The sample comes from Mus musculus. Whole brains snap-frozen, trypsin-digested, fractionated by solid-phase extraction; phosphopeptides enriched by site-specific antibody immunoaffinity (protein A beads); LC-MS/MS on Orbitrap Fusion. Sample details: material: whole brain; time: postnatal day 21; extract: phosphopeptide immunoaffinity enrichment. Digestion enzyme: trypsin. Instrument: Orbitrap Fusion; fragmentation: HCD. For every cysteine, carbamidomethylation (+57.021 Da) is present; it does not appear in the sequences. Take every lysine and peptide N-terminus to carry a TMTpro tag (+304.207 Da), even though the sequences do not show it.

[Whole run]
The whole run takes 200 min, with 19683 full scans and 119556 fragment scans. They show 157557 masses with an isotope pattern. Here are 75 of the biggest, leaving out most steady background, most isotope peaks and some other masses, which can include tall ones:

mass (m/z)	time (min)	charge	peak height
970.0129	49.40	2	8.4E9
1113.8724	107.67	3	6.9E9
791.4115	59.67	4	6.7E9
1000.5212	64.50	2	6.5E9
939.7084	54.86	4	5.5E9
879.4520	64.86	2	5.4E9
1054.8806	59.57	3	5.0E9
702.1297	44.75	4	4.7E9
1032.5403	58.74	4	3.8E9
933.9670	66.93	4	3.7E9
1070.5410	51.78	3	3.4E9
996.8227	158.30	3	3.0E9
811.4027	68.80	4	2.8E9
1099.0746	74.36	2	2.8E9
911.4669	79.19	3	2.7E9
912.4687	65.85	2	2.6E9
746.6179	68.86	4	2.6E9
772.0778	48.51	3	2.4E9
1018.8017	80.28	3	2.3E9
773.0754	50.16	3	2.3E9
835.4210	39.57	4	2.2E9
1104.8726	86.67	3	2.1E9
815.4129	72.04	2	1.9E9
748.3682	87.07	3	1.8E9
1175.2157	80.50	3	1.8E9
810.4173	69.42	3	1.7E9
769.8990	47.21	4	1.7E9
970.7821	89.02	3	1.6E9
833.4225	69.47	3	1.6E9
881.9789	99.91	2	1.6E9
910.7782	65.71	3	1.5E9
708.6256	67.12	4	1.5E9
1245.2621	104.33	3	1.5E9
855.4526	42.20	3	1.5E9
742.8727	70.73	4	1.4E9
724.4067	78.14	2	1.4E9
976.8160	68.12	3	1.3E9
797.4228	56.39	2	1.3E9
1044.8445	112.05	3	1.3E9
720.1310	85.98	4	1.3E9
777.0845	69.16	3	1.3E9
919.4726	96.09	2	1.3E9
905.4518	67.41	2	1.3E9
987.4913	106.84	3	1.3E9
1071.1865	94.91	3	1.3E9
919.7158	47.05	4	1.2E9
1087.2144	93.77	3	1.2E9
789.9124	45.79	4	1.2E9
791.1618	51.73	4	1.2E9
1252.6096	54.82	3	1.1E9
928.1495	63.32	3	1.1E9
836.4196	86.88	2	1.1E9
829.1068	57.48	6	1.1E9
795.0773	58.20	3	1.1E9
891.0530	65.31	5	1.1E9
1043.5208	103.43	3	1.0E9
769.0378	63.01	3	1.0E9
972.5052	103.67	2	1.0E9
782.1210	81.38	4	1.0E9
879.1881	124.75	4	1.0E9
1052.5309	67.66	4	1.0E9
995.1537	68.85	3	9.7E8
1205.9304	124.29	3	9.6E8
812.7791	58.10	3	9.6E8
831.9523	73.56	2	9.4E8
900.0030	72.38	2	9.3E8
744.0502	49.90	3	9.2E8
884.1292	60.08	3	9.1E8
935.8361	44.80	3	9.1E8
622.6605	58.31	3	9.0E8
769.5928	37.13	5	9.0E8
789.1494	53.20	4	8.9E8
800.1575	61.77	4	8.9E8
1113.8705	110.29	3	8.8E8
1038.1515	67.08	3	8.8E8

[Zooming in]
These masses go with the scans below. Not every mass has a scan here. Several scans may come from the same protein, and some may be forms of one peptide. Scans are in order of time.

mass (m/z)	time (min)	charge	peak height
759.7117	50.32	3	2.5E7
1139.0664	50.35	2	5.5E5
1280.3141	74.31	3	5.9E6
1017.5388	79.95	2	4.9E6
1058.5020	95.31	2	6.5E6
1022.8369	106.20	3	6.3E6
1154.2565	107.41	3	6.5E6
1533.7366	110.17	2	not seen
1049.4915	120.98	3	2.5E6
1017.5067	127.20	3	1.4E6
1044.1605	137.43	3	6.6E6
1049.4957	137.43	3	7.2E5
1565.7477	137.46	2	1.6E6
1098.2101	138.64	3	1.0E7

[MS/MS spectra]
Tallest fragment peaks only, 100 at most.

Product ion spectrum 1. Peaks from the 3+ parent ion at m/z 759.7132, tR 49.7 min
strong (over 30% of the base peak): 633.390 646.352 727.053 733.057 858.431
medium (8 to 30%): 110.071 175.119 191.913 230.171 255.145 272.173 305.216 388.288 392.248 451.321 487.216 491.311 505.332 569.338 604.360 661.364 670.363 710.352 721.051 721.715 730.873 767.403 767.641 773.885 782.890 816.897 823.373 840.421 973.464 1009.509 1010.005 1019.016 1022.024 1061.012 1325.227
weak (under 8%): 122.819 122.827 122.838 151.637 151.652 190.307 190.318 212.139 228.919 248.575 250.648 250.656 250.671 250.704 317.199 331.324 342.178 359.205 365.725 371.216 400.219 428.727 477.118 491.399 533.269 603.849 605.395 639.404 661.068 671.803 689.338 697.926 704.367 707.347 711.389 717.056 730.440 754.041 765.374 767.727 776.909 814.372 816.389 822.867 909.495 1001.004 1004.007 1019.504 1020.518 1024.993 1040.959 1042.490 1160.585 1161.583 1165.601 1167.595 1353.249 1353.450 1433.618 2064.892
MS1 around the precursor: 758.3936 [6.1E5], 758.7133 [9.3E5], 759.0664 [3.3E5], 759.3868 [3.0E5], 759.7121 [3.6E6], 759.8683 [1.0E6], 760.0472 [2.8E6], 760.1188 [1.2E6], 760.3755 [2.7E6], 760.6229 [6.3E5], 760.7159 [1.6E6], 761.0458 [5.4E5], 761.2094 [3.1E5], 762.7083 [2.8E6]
Assignments:
175.119 y(1)
272.173 y(2)
359.205 y(3)
533.269 y(5)
646.352 y(6)
858.431 y(8)
973.464 y(9)
822.867 y(15)(2+)
392.248 b(1)
505.332 b(2)
633.390 b(3)
730.440 b(4)
569.338 b(8)(2+)
710.352 b(10)(2+)
816.389 b(12)(2+)
255.145 y(2)-NH3
342.178 y(3)-NH3
840.421 y(8)-H2O
1042.490 y(10)-H3PO4
1433.618 y(13)-NH3
773.885 y(15)-H3PO4(2+)
603.849 b(9)-H3PO4(2+)
661.364 b(10)-H3PO4(2+)
767.403 b(12)-H3PO4(2+)
605.395 a(3)
727.053 p-H3PO4(3+)
754.041 p-NH3(3+)
305.216 tag ion
816.897 b(12)(2+) isotope
823.373 y(15)(2+) isotope
Best candidate: SLQPPPGRS(ph)DPDLSSSPR (very strong, 99%)
Source protein: Serine/threonine-protein kinase BRSK1 (Brsk1, Q5RJI5)

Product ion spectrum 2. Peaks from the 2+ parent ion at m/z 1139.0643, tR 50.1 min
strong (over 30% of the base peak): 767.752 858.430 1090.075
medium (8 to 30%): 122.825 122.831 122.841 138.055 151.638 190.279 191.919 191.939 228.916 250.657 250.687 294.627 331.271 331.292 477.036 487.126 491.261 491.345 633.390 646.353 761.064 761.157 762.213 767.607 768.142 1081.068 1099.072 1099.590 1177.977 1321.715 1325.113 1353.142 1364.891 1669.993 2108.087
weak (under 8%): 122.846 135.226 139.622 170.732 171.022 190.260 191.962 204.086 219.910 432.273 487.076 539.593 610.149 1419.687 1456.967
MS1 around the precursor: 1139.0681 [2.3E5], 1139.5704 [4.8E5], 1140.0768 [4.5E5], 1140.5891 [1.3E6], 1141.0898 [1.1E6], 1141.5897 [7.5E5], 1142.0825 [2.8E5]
The same neutral mass as scan 1, in a different charge state and at about the same time. Recurring here: that scan's b(3), y(6) and y(8).
Assignments:
646.353 y(6)
858.430 y(8)
633.390 b(3)
1419.687 b(10)
1321.715 b(10)-H3PO4
1090.075 p-H3PO4(2+)
Best candidate: SLQPPPGRS(ph)DPDLSSSPR (weak, 60%)
Source protein: Serine/threonine-protein kinase BRSK1 (Brsk1, Q5RJI5), if the peptide is right

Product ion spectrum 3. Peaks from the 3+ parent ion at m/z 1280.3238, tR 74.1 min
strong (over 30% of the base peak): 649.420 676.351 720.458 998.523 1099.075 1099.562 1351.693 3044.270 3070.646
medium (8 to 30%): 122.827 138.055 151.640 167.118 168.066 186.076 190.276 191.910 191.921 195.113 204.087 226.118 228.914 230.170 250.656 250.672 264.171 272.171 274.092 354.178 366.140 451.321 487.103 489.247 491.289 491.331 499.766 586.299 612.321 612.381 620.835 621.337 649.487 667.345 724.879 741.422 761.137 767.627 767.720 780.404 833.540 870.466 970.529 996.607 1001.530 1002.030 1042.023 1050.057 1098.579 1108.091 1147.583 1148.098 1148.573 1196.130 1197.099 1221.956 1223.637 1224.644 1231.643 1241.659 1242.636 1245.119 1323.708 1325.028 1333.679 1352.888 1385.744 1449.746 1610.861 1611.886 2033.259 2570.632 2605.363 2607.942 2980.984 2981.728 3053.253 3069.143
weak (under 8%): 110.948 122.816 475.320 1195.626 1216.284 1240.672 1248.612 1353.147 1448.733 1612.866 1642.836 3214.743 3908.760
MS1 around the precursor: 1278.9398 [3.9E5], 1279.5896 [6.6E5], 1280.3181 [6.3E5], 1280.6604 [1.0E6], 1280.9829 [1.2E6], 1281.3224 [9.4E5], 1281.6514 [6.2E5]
Assignments:
451.321 y(1)
649.420 y(3)
720.458 y(4)
833.540 y(5)
996.607 y(6)
1610.861 y(12)
475.320 b(2)
612.381 b(3)
741.422 b(4)
870.466 b(5)
998.523 b(6)
499.766 b(6)(2+)
1223.637 b(8)
612.321 b(8)(2+)
1351.693 b(9)
676.351 b(9)(2+)
724.879 b(10)(2+)
1001.530 y(16)-H3PO4(2+)
1050.057 y(17)-H3PO4(2+)
1098.579 y(18)-H3PO4(2+)
1195.626 y(20)-H3PO4(2+)
1333.679 b(9)-H2O
667.345 b(9)-H2O(2+)
970.529 a(6)
354.178 int. QPQ
1002.030 y(16)-H3PO4(2+) isotope
1099.075 y(18)-H3PO4(2+) isotope
1196.130 y(20)-H3PO4(2+) isotope
1224.644 b(8) isotope
Best candidate: GLHEEQPQQPPPPPPQS(ph)PEEGTTYIAPTK (strong, 90%)
Source protein: Mineralocorticoid receptor (Nr3c2, Q8VII8)

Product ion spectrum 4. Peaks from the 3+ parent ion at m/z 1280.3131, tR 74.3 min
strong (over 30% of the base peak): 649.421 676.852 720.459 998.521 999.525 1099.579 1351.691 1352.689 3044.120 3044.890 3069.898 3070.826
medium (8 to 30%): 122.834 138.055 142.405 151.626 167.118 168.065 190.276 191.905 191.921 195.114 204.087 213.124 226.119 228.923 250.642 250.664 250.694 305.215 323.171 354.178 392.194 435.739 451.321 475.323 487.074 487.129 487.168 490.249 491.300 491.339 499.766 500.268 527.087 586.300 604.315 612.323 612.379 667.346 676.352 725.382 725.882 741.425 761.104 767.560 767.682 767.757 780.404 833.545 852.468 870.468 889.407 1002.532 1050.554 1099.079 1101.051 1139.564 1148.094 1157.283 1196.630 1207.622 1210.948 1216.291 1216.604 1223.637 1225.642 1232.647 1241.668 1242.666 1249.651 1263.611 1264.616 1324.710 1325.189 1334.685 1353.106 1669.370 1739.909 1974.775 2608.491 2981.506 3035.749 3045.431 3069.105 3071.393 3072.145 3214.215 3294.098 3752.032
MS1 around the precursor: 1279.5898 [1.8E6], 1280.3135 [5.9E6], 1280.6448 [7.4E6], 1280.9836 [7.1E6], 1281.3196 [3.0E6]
Assignments:
451.321 y(1)
649.421 y(3)
720.459 y(4)
833.545 y(5)
475.323 b(2)
612.379 b(3)
741.425 b(4)
870.468 b(5)
435.739 b(5)(2+)
998.521 b(6)
499.766 b(6)(2+)
1223.637 b(8)
612.323 b(8)(2+)
1351.691 b(9)
676.352 b(9)(2+)
1739.909 b(13)
667.346 b(9)-H2O(2+)
323.171 int. QPP
354.178 int. QPQ
305.215 tag ion
676.852 b(9)(2+) isotope
1352.689 b(9) isotope
Best candidate: GLHEEQPQQPPPPPPQS(ph)PEEGTTYIAPTK (weak, 45%); else GLHEEQPQQPPPPPPQSPEEGTT(ph)YIAPTK (very weak, 20%); else GLHEEQPQQPPPPPPQSPEEGT(ph)TYIAPTK (very weak, 20%); else GLHEEQPQQPPPPPPQSPEEGTTY(ph)IAPTK (very weak, 5%)
These differ only in where the modification sits.
Source protein: Mineralocorticoid receptor (Nr3c2, Q8VII8)

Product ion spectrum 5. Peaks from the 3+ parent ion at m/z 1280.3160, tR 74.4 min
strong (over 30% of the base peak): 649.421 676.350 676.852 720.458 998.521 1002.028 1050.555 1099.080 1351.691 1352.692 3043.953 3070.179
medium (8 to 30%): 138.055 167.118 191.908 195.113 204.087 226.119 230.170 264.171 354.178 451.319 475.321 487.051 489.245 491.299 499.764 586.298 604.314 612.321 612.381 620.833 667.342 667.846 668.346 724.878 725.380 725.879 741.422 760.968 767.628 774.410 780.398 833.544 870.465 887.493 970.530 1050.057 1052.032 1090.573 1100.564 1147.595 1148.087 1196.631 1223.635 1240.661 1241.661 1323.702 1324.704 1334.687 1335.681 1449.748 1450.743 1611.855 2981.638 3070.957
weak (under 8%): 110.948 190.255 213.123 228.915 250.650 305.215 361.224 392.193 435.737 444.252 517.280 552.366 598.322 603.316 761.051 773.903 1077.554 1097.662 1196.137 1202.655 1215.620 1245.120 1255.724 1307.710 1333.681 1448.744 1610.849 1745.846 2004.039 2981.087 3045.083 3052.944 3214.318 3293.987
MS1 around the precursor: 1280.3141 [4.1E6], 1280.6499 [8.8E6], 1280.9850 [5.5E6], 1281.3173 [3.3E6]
Same precursor as scan 3 and at about the same time. Recurring here: that scan's b(9), b(9)(2+), b(10)(2+), y(1), y(3), y(4), y(5) and y(12).
Assignments:
451.319 y(1)
552.366 y(2)
649.421 y(3)
720.458 y(4)
833.544 y(5)
1097.662 y(7)
1255.724 y(9)
1610.849 y(12)
475.321 b(2)
612.381 b(3)
741.422 b(4)
870.465 b(5)
435.737 b(5)(2+)
998.521 b(6)
499.764 b(6)(2+)
1223.635 b(8)
612.321 b(8)(2+)
1351.691 b(9)
676.350 b(9)(2+)
1448.744 b(10)
724.878 b(10)(2+)
1050.057 y(17)-H3PO4(2+)
1323.702 y(22)-H3PO4(2+)
1077.554 b(7)-H2O
603.316 b(8)-H2O(2+)
1333.681 b(9)-H2O
667.342 b(9)-H2O(2+)
970.530 a(6)
354.178 int. QPQ
517.280 int. PPPPQ
305.215 tag ion
667.846 b(9)-H2O(2+) isotope
676.852 b(9)(2+) isotope
725.380 b(10)(2+) isotope
725.879 b(10)(2+) 2nd isotope
1334.687 b(9)-H2O isotope
1335.681 b(9)-H2O 2nd isotope
1352.692 b(9) isotope
1449.748 b(10) isotope
1450.743 b(10) 2nd isotope
Best candidate: GLHEEQPQQPPPPPPQS(ph)PEEGTTYIAPTK (very strong, 98%)
Source protein: Mineralocorticoid receptor (Nr3c2, Q8VII8)

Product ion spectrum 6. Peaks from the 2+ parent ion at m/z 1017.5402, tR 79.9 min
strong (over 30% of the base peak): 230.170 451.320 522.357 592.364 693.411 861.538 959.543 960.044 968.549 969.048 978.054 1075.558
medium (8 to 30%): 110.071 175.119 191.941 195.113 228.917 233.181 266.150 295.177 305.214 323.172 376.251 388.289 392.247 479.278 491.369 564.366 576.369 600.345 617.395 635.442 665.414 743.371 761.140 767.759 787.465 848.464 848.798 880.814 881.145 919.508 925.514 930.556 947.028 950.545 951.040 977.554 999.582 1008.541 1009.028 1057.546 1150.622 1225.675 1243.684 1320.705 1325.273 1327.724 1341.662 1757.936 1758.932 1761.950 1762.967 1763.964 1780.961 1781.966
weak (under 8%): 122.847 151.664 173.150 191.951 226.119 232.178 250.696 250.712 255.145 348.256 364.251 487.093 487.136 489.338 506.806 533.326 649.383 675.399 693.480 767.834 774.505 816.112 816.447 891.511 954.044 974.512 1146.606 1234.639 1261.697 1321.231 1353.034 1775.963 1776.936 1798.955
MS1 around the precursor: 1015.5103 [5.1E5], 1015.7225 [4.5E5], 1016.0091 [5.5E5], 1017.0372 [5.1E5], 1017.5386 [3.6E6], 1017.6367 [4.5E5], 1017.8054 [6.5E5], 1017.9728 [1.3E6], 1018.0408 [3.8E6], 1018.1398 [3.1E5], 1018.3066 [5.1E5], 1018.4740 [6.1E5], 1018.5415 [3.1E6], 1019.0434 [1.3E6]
Assignments:
451.320 y(1)
522.357 y(2)
635.442 y(3)
861.538 y(5)
1341.662 y(9)
392.247 b(1)
479.278 b(2)
592.364 b(3)
693.411 b(4)
919.508 b(6)
930.556 y(6)-H3PO4
1243.684 y(9)-H3PO4
675.399 b(4)-H2O
1075.558 b(8)-H3PO4
364.251 a(1)
564.366 a(3)
665.414 a(4)
891.511 a(6)
968.549 p-H3PO4(2+)
1008.541 p-H2O(2+)
1009.028 p-NH3(2+)
305.214 tag ion
969.048 p-H3PO4(2+) isotope
Best candidate: SSLTPESS(ph)PELAK (strong, 90%); else SSLTPES(ph)SPELAK (very weak, 5%)
These differ only in where the modification sits.
Source protein: Serine/threonine-protein kinase BRSK1 (Brsk1, Q5RJI5)

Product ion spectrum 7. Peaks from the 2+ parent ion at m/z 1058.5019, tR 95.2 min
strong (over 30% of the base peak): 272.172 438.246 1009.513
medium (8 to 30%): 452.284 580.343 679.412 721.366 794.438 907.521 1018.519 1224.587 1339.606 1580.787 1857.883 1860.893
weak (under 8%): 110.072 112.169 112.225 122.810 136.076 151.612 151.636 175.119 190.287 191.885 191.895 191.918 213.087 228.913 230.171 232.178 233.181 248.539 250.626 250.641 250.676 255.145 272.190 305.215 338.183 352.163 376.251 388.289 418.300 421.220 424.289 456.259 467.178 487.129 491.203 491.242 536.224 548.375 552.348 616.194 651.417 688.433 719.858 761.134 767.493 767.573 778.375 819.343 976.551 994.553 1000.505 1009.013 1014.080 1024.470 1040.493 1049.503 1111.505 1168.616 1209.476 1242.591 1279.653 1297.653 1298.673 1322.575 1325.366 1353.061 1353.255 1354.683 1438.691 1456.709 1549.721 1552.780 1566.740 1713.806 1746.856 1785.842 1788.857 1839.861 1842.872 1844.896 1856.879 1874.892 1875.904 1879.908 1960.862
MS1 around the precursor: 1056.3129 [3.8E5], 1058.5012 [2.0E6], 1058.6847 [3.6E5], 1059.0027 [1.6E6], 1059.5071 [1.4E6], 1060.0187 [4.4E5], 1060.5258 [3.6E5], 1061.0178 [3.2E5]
Assignments:
175.119 y(1)
272.172 y(2)
536.224 y(4)
819.343 y(7)
1209.476 y(11)
1322.575 y(12)
452.284 b(1)
580.343 b(2)
679.412 b(3)
794.438 b(4)
907.521 b(5)
994.553 b(6)
1168.616 b(8)
1297.653 b(9)
1354.683 b(10)
1580.787 b(12)
255.145 y(2)-NH3
438.246 y(4)-H3PO4
721.366 y(7)-H3PO4
1024.470 y(10)-H3PO4
1111.505 y(11)-H3PO4
1224.587 y(12)-H3PO4
1339.606 y(13)-H3PO4
1438.691 y(14)-H3PO4
1566.740 y(15)-H3PO4
976.551 b(6)-H2O
1279.653 b(9)-H2O
1746.856 b(14)-H3PO4
424.289 a(1)
552.348 a(2)
651.417 a(3)
1552.780 a(12)
1009.513 p-H3PO4(2+)
1049.503 p-H2O(2+)
305.215 tag ion
Best candidate: FQVDISSSEGPEPS(ph)PR (very strong, 99%)
Source protein: Serine/threonine-protein kinase BRSK1 (Brsk1, Q5RJI5)

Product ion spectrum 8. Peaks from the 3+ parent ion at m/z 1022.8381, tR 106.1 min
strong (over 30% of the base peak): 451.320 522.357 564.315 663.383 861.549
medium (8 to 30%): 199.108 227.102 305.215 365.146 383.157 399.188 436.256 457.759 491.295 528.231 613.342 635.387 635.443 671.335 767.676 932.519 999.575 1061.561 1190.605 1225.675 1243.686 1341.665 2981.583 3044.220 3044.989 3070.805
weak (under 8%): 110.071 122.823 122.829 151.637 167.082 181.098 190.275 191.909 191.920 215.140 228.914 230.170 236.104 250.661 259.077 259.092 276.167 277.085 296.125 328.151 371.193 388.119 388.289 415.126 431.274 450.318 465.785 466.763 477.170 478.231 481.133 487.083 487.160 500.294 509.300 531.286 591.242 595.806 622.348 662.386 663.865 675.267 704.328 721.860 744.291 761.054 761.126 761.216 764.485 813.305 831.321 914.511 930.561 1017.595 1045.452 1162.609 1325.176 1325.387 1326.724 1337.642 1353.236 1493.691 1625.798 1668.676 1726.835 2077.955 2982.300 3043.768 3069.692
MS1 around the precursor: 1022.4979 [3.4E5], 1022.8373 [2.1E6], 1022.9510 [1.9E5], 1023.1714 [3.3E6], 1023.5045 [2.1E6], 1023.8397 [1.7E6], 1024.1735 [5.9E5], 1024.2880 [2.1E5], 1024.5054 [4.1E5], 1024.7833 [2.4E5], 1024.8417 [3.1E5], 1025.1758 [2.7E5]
Compared with scan 6, the neutral mass is about 1032.43 Da heavier. Recurring here: that scan's y(1), y(2), y(3) and y(9).
Assignments:
451.320 y(1)
522.357 y(2)
635.443 y(3)
764.485 y(4)
431.274 y(5)(2+)
1341.665 y(9)
671.335 y(9)(2+)
721.860 y(10)(2+)
436.256 b(1)
564.315 b(2)
663.383 b(3)
932.519 b(6)
1061.561 b(7)
1190.605 b(8)
1337.642 b(9)
930.561 y(6)-H3PO4
465.785 y(6)-H3PO4(2+)
1017.595 y(7)-H3PO4
509.300 y(7)-H3PO4(2+)
1243.686 y(9)-H3PO4
622.348 y(9)-H3PO4(2+)
1625.798 y(12)-NH3
914.511 b(6)-H2O
1493.691 b(11)-H2O
635.387 a(3)
1162.609 a(8)
181.098 int. PT-H2O
199.108 int. PT
215.140 int. LT
227.102 int. PE
259.077 int. EM(ox)-H2O
259.092 int. EE
277.085 int. EM(ox)
328.151 int. TPE
399.188 int. PTAE
481.133 int. PESS(ph)
528.231 int. PTAEE
675.267 int. PTAEEM(ox)
305.215 tag ion
Best candidate: MQVPTAEEM(ox)SSLTPESS(ph)PELAK (very strong, 98%)
Source protein: Serine/threonine-protein kinase BRSK1 (Brsk1, Q5RJI5)

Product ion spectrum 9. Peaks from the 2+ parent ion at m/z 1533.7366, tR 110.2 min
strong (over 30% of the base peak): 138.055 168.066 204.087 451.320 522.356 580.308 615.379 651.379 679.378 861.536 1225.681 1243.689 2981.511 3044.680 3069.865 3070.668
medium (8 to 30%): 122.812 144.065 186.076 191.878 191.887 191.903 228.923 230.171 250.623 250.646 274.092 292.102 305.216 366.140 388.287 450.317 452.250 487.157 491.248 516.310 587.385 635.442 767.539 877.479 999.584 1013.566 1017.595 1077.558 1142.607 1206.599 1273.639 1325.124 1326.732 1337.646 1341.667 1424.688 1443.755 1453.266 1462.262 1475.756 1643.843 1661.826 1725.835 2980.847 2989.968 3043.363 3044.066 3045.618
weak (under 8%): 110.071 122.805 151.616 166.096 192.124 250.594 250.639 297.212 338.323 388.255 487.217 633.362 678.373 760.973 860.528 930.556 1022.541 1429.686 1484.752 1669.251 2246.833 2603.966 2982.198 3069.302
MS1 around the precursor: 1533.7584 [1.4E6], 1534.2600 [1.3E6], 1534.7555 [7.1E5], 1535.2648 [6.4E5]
The same neutral mass as scan 8, at another charge, but 4 min later. A modification may sit on another residue here, which would move the fragments between the two sites. Shared peaks include that scan's b(9), y(1), y(2), y(3) and y(9).
Assignments:
451.320 y(1)
522.356 y(2)
635.442 y(3)
861.536 y(5)
1341.667 y(9)
452.250 b(1)
580.308 b(2)
679.378 b(3)
877.479 b(5)
1077.558 b(7)
1206.599 b(8)
1337.646 b(9)
1725.835 b(13)
930.556 y(6)-H3PO4
1017.595 y(7)-H3PO4
1243.689 y(9)-H3PO4
516.310 b(2)-CH4SO
615.379 b(3)-CH4SO
1013.566 b(7)-CH4SO
1142.607 b(8)-CH4SO
1273.639 b(9)-CH4SO
651.379 a(3)
1484.752 p-H3PO4(2+)
305.216 tag ion
Best candidate: M(ox)QVPTAEEMSSLTPESS(ph)PELAK (strong, 85%)
Source protein: Serine/threonine-protein kinase BRSK1 (Brsk1, Q5RJI5)

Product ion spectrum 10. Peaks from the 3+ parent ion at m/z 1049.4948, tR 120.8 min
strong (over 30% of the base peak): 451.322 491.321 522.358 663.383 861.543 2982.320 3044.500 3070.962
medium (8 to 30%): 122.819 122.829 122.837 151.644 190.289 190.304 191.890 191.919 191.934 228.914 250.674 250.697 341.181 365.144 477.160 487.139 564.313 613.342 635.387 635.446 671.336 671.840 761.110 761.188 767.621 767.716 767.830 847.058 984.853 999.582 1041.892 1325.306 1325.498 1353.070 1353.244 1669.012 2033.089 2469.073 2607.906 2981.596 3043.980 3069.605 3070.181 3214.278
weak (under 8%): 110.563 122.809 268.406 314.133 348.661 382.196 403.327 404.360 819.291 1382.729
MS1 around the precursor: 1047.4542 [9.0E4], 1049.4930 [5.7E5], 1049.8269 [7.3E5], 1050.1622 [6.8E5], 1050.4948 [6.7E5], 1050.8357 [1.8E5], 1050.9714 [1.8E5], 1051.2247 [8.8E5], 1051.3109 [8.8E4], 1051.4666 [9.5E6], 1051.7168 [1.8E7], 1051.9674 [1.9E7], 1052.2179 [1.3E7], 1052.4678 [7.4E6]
Assignments:
451.322 y(1)
522.358 y(2)
635.446 y(3)
861.543 y(5)
671.336 y(9)(2+)
564.313 b(2)
663.383 b(3)
635.387 a(3)
314.133 int. PES
671.840 y(9)(2+) isotope
Best candidate: MQVPT(ph)AEEM(ox)SSLTPESS(ph)PELAK (very weak, 30%); else MQVPTAEEM(ox)SSLT(ph)PESS(ph)PELAK (very weak, 20%); else MQVPTAEEM(ox)S(ph)SLTPESS(ph)PELAK (very weak, 10%); else MQVPTAEEM(ox)SS(ph)LTPESS(ph)PELAK (very weak, 10%)
These differ only in where the modification sits.
Source protein: Serine/threonine-protein kinase BRSK1 (Brsk1, Q5RJI5), if the peptide is right

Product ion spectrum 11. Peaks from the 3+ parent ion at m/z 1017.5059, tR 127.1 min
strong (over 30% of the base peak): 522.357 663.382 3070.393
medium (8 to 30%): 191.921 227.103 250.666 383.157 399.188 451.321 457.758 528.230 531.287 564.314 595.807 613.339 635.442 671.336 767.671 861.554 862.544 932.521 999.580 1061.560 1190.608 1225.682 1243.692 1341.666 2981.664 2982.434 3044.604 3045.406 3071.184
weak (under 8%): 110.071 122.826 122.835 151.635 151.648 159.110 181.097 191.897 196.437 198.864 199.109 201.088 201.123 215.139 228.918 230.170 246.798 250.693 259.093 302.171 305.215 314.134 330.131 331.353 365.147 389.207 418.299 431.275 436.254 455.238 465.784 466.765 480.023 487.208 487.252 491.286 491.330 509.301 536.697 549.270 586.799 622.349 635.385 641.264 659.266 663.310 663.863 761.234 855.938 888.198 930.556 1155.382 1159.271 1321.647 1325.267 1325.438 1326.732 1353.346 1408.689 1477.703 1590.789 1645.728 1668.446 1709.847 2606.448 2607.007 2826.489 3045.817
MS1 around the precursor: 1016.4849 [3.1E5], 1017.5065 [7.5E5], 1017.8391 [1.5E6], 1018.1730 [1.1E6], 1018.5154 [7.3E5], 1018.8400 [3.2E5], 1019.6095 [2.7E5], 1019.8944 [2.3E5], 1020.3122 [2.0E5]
Compared with scan 9, this peptide measures about 15.96 Da lighter. The peaks in common include that scan's y(1), y(2), y(3) and y(9). Shifted by that mass: that scan's b(13) to 1709.847.
Assignments:
451.321 y(1)
522.357 y(2)
635.442 y(3)
431.275 y(5)(2+)
1341.666 y(9)
671.336 y(9)(2+)
436.254 b(1)
564.314 b(2)
663.382 b(3)
932.521 b(6)
1061.560 b(7)
1190.608 b(8)
1321.647 b(9)
1408.689 b(10)
1709.847 b(13)
930.556 y(6)-H3PO4
465.784 y(6)-H3PO4(2+)
509.301 y(7)-H3PO4(2+)
1243.692 y(9)-H3PO4
622.349 y(9)-H3PO4(2+)
1477.703 b(11)-H2O
1590.789 b(12)-H2O
635.385 a(3)
302.171 int. SLT
314.134 int. PES
330.131 int. AEE
389.207 int. SSLT
399.188 int. PTAE
528.230 int. PTAEE
305.215 tag ion
Best candidate: MQVPTAEEMSSLTPESS(ph)PELAK (very strong, 98%)
Source protein: Serine/threonine-protein kinase BRSK1 (Brsk1, Q5RJI5)

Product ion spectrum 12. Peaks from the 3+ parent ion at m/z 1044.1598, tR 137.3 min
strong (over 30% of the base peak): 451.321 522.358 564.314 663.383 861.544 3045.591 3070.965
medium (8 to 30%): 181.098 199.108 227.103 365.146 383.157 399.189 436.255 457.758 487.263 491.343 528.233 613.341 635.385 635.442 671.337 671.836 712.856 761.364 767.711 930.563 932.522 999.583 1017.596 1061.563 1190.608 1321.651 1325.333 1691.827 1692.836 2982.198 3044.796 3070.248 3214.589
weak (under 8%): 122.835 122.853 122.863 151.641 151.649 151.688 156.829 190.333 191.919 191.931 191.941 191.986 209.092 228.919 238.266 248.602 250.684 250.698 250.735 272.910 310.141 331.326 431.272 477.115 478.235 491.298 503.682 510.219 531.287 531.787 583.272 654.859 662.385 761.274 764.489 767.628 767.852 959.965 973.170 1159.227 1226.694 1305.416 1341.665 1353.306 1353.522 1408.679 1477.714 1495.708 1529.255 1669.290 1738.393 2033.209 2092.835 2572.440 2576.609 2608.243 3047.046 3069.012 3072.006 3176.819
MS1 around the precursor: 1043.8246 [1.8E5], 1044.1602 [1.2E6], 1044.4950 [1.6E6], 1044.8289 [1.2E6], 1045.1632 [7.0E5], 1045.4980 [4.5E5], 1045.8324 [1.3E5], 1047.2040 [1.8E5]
Relative to scan 11, this peptide measures about 79.96 Da heavier. Recurring here: that scan's b(9), b(10), y(1), y(2), y(3), y(5)(2+), y(9) and y(9)(2+).
Assignments:
451.321 y(1)
522.358 y(2)
635.442 y(3)
764.489 y(4)
861.544 y(5)
431.272 y(5)(2+)
1341.665 y(9)
671.337 y(9)(2+)
436.255 b(1)
564.314 b(2)
663.383 b(3)
932.522 b(6)
1061.563 b(7)
1190.608 b(8)
1321.651 b(9)
1408.679 b(10)
1495.708 b(11)
930.563 y(6)-H3PO4
1017.596 y(7)-H3PO4
712.856 y(10)-H3PO4(2+)
1477.714 b(11)-H2O
1691.827 b(13)-H3PO4
635.385 a(3)
181.098 int. PT-H2O
199.108 int. PT
209.092 int. PE-H2O
227.103 int. PE
399.189 int. PTAE
528.233 int. PTAEE
671.836 y(9)(2+) isotope
1692.836 b(13)-H3PO4 isotope
Best candidate: MQVPTAEEMSSLT(ph)PESS(ph)PELAK (strong, 90%); else MQVPTAEEMSSLT(ph)PES(ph)SPELAK (very weak, 5%)
These differ only in where the modification sits.
Source protein: Serine/threonine-protein kinase BRSK1 (Brsk1, Q5RJI5)

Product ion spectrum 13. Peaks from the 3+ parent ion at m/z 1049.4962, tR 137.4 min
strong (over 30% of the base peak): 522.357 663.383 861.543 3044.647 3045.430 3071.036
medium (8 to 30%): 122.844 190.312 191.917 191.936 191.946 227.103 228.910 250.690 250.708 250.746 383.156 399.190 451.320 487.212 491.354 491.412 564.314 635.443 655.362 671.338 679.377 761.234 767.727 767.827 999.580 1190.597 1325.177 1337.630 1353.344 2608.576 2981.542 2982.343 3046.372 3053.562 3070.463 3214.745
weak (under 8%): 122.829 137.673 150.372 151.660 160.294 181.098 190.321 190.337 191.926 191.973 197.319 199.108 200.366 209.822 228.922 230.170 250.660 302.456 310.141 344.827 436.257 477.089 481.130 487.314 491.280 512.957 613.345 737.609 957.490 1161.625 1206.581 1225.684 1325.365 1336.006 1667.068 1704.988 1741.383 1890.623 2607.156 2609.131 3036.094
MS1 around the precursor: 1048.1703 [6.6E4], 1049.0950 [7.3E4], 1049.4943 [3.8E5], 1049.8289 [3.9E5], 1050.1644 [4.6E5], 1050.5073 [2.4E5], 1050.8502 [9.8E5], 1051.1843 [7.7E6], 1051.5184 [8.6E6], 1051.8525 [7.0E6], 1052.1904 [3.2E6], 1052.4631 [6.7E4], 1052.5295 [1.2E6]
Assignments:
451.320 y(1)
522.357 y(2)
635.443 y(3)
861.543 y(5)
671.338 y(9)(2+)
436.257 b(1)
564.314 b(2)
663.383 b(3)
1190.597 b(8)
1337.630 b(9)
399.190 int. PTAE
481.130 int. PESS(ph)
Best candidate: MQVPTAEEM(ox)SSLT(ph)PESS(ph)PELAK (very weak, 35%); else MQVPTAEEM(ox)SS(ph)LTPESS(ph)PELAK (very weak, 10%); else MQVPTAEEM(ox)S(ph)SLTPESS(ph)PELAK (very weak, 10%); else MQVPTAEEM(ox)SSLT(ph)PES(ph)SPELAK (very weak, 10%)
These differ only in where the modification sits.
Source protein: Serine/threonine-protein kinase BRSK1 (Brsk1, Q5RJI5), if the peptide is right

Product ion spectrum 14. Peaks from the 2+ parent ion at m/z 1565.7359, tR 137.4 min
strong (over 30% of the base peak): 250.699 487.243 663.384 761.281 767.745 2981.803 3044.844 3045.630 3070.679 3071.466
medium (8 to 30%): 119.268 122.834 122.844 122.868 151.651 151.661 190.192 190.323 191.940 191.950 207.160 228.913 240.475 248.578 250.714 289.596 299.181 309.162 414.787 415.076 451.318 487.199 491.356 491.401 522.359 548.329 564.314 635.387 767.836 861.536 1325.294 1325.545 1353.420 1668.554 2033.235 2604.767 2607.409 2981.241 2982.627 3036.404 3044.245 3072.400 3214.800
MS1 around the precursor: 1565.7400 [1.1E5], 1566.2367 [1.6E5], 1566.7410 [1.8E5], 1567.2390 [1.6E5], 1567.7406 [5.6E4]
Assignments:
451.318 y(1)
522.359 y(2)
861.536 y(5)
564.314 b(2)
663.384 b(3)
635.387 a(3)
Best candidate: MQVPT(ph)AEEMSSLTPESS(ph)PELAK (very weak, 10%); else MQVPTAEEMSS(ph)LTPESS(ph)PELAK (very weak, 10%); else MQVPTAEEMSSLT(ph)PESS(ph)PELAK (very weak, 10%); else MQVPTAEEMS(ph)SLTPESS(ph)PELAK (very weak, 10%)
These differ only in where the modification sits.
Source protein: Serine/threonine-protein kinase BRSK1 (Brsk1, Q5RJI5), if the peptide is right

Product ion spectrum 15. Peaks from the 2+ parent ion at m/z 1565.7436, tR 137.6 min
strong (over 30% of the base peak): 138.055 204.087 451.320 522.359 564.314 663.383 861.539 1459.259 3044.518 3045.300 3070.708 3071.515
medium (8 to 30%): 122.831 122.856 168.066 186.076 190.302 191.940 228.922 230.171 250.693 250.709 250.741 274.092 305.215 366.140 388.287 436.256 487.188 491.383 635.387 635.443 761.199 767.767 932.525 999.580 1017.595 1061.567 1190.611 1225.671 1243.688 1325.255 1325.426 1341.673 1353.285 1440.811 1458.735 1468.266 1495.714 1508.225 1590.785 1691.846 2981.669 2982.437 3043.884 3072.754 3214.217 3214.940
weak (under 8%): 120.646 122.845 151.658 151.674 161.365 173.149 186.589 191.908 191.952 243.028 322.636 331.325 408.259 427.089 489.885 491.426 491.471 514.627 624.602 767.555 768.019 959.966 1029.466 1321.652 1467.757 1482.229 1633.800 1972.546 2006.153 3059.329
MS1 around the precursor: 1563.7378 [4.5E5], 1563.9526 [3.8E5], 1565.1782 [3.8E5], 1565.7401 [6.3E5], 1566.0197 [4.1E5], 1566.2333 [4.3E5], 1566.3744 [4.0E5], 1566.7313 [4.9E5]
The same neutral mass as scan 12, in a different charge state and at about the same time. The peaks in common include that scan's b(8), b(9), b(11), y(1), y(2), y(3), y(5) and y(9).
Assignments:
451.320 y(1)
522.359 y(2)
635.443 y(3)
861.539 y(5)
1341.673 y(9)
436.256 b(1)
564.314 b(2)
663.383 b(3)
932.525 b(6)
1061.567 b(7)
1190.611 b(8)
1321.652 b(9)
1495.714 b(11)
1017.595 y(7)-H3PO4
1243.688 y(9)-H3PO4
1590.785 b(12)-H2O
1691.846 b(13)-H3PO4
408.259 a(1)
635.387 a(3)
305.215 tag ion
Best candidate: MQVPTAEEMSSLT(ph)PESS(ph)PELAK (moderate, 80%); else MQVPTAEEMSSLT(ph)PES(ph)SPELAK (very weak, 15%)
These differ only in where the modification sits.
Source protein: Serine/threonine-protein kinase BRSK1 (Brsk1, Q5RJI5)

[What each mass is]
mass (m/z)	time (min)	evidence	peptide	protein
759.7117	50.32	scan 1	SLQPPPGRS(ph)DPDLSSSPR	Brsk1
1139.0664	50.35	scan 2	SLQPPPGRS(ph)DPDLSSSPR (uncertain)	Brsk1, if the peptide is right
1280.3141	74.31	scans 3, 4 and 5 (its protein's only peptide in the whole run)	GLHEEQPQQPPPPPPQS(ph)PEEGTTYIAPTK	Nr3c2 (rests on one peptide)
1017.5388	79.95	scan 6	SSLTPESS(ph)PELAK (site uncertain)	Brsk1
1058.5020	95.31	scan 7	FQVDISSSEGPEPS(ph)PR	Brsk1
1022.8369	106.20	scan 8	MQVPTAEEM(ox)SSLTPESS(ph)PELAK	Brsk1
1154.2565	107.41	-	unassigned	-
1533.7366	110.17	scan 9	M(ox)QVPTAEEMSSLTPESS(ph)PELAK	Brsk1
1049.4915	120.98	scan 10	MQVPT(ph)AEEM(ox)SSLTPESS(ph)PELAK (only a guess)	Brsk1, if the peptide is right
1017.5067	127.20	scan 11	MQVPTAEEMSSLTPESS(ph)PELAK	Brsk1
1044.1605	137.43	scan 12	MQVPTAEEMSSLT(ph)PESS(ph)PELAK (site uncertain)	Brsk1
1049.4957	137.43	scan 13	MQVPTAEEM(ox)SSLT(ph)PESS(ph)PELAK (only a guess)	Brsk1, if the peptide is right
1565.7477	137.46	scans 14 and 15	MQVPTAEEMSSLT(ph)PESS(ph)PELAK (site uncertain)	Brsk1
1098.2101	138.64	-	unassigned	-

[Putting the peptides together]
- Scans 1, 6, 7, 8, 9, 11, 12 and 15: 4 peptides of Serine/threonine-protein kinase BRSK1 (Brsk1, Q5RJI5). These scans cover residues 571-592, 663-678 and 743-760 of its 778 residues. Scans 2, 10, 13 and 14 may belong here too.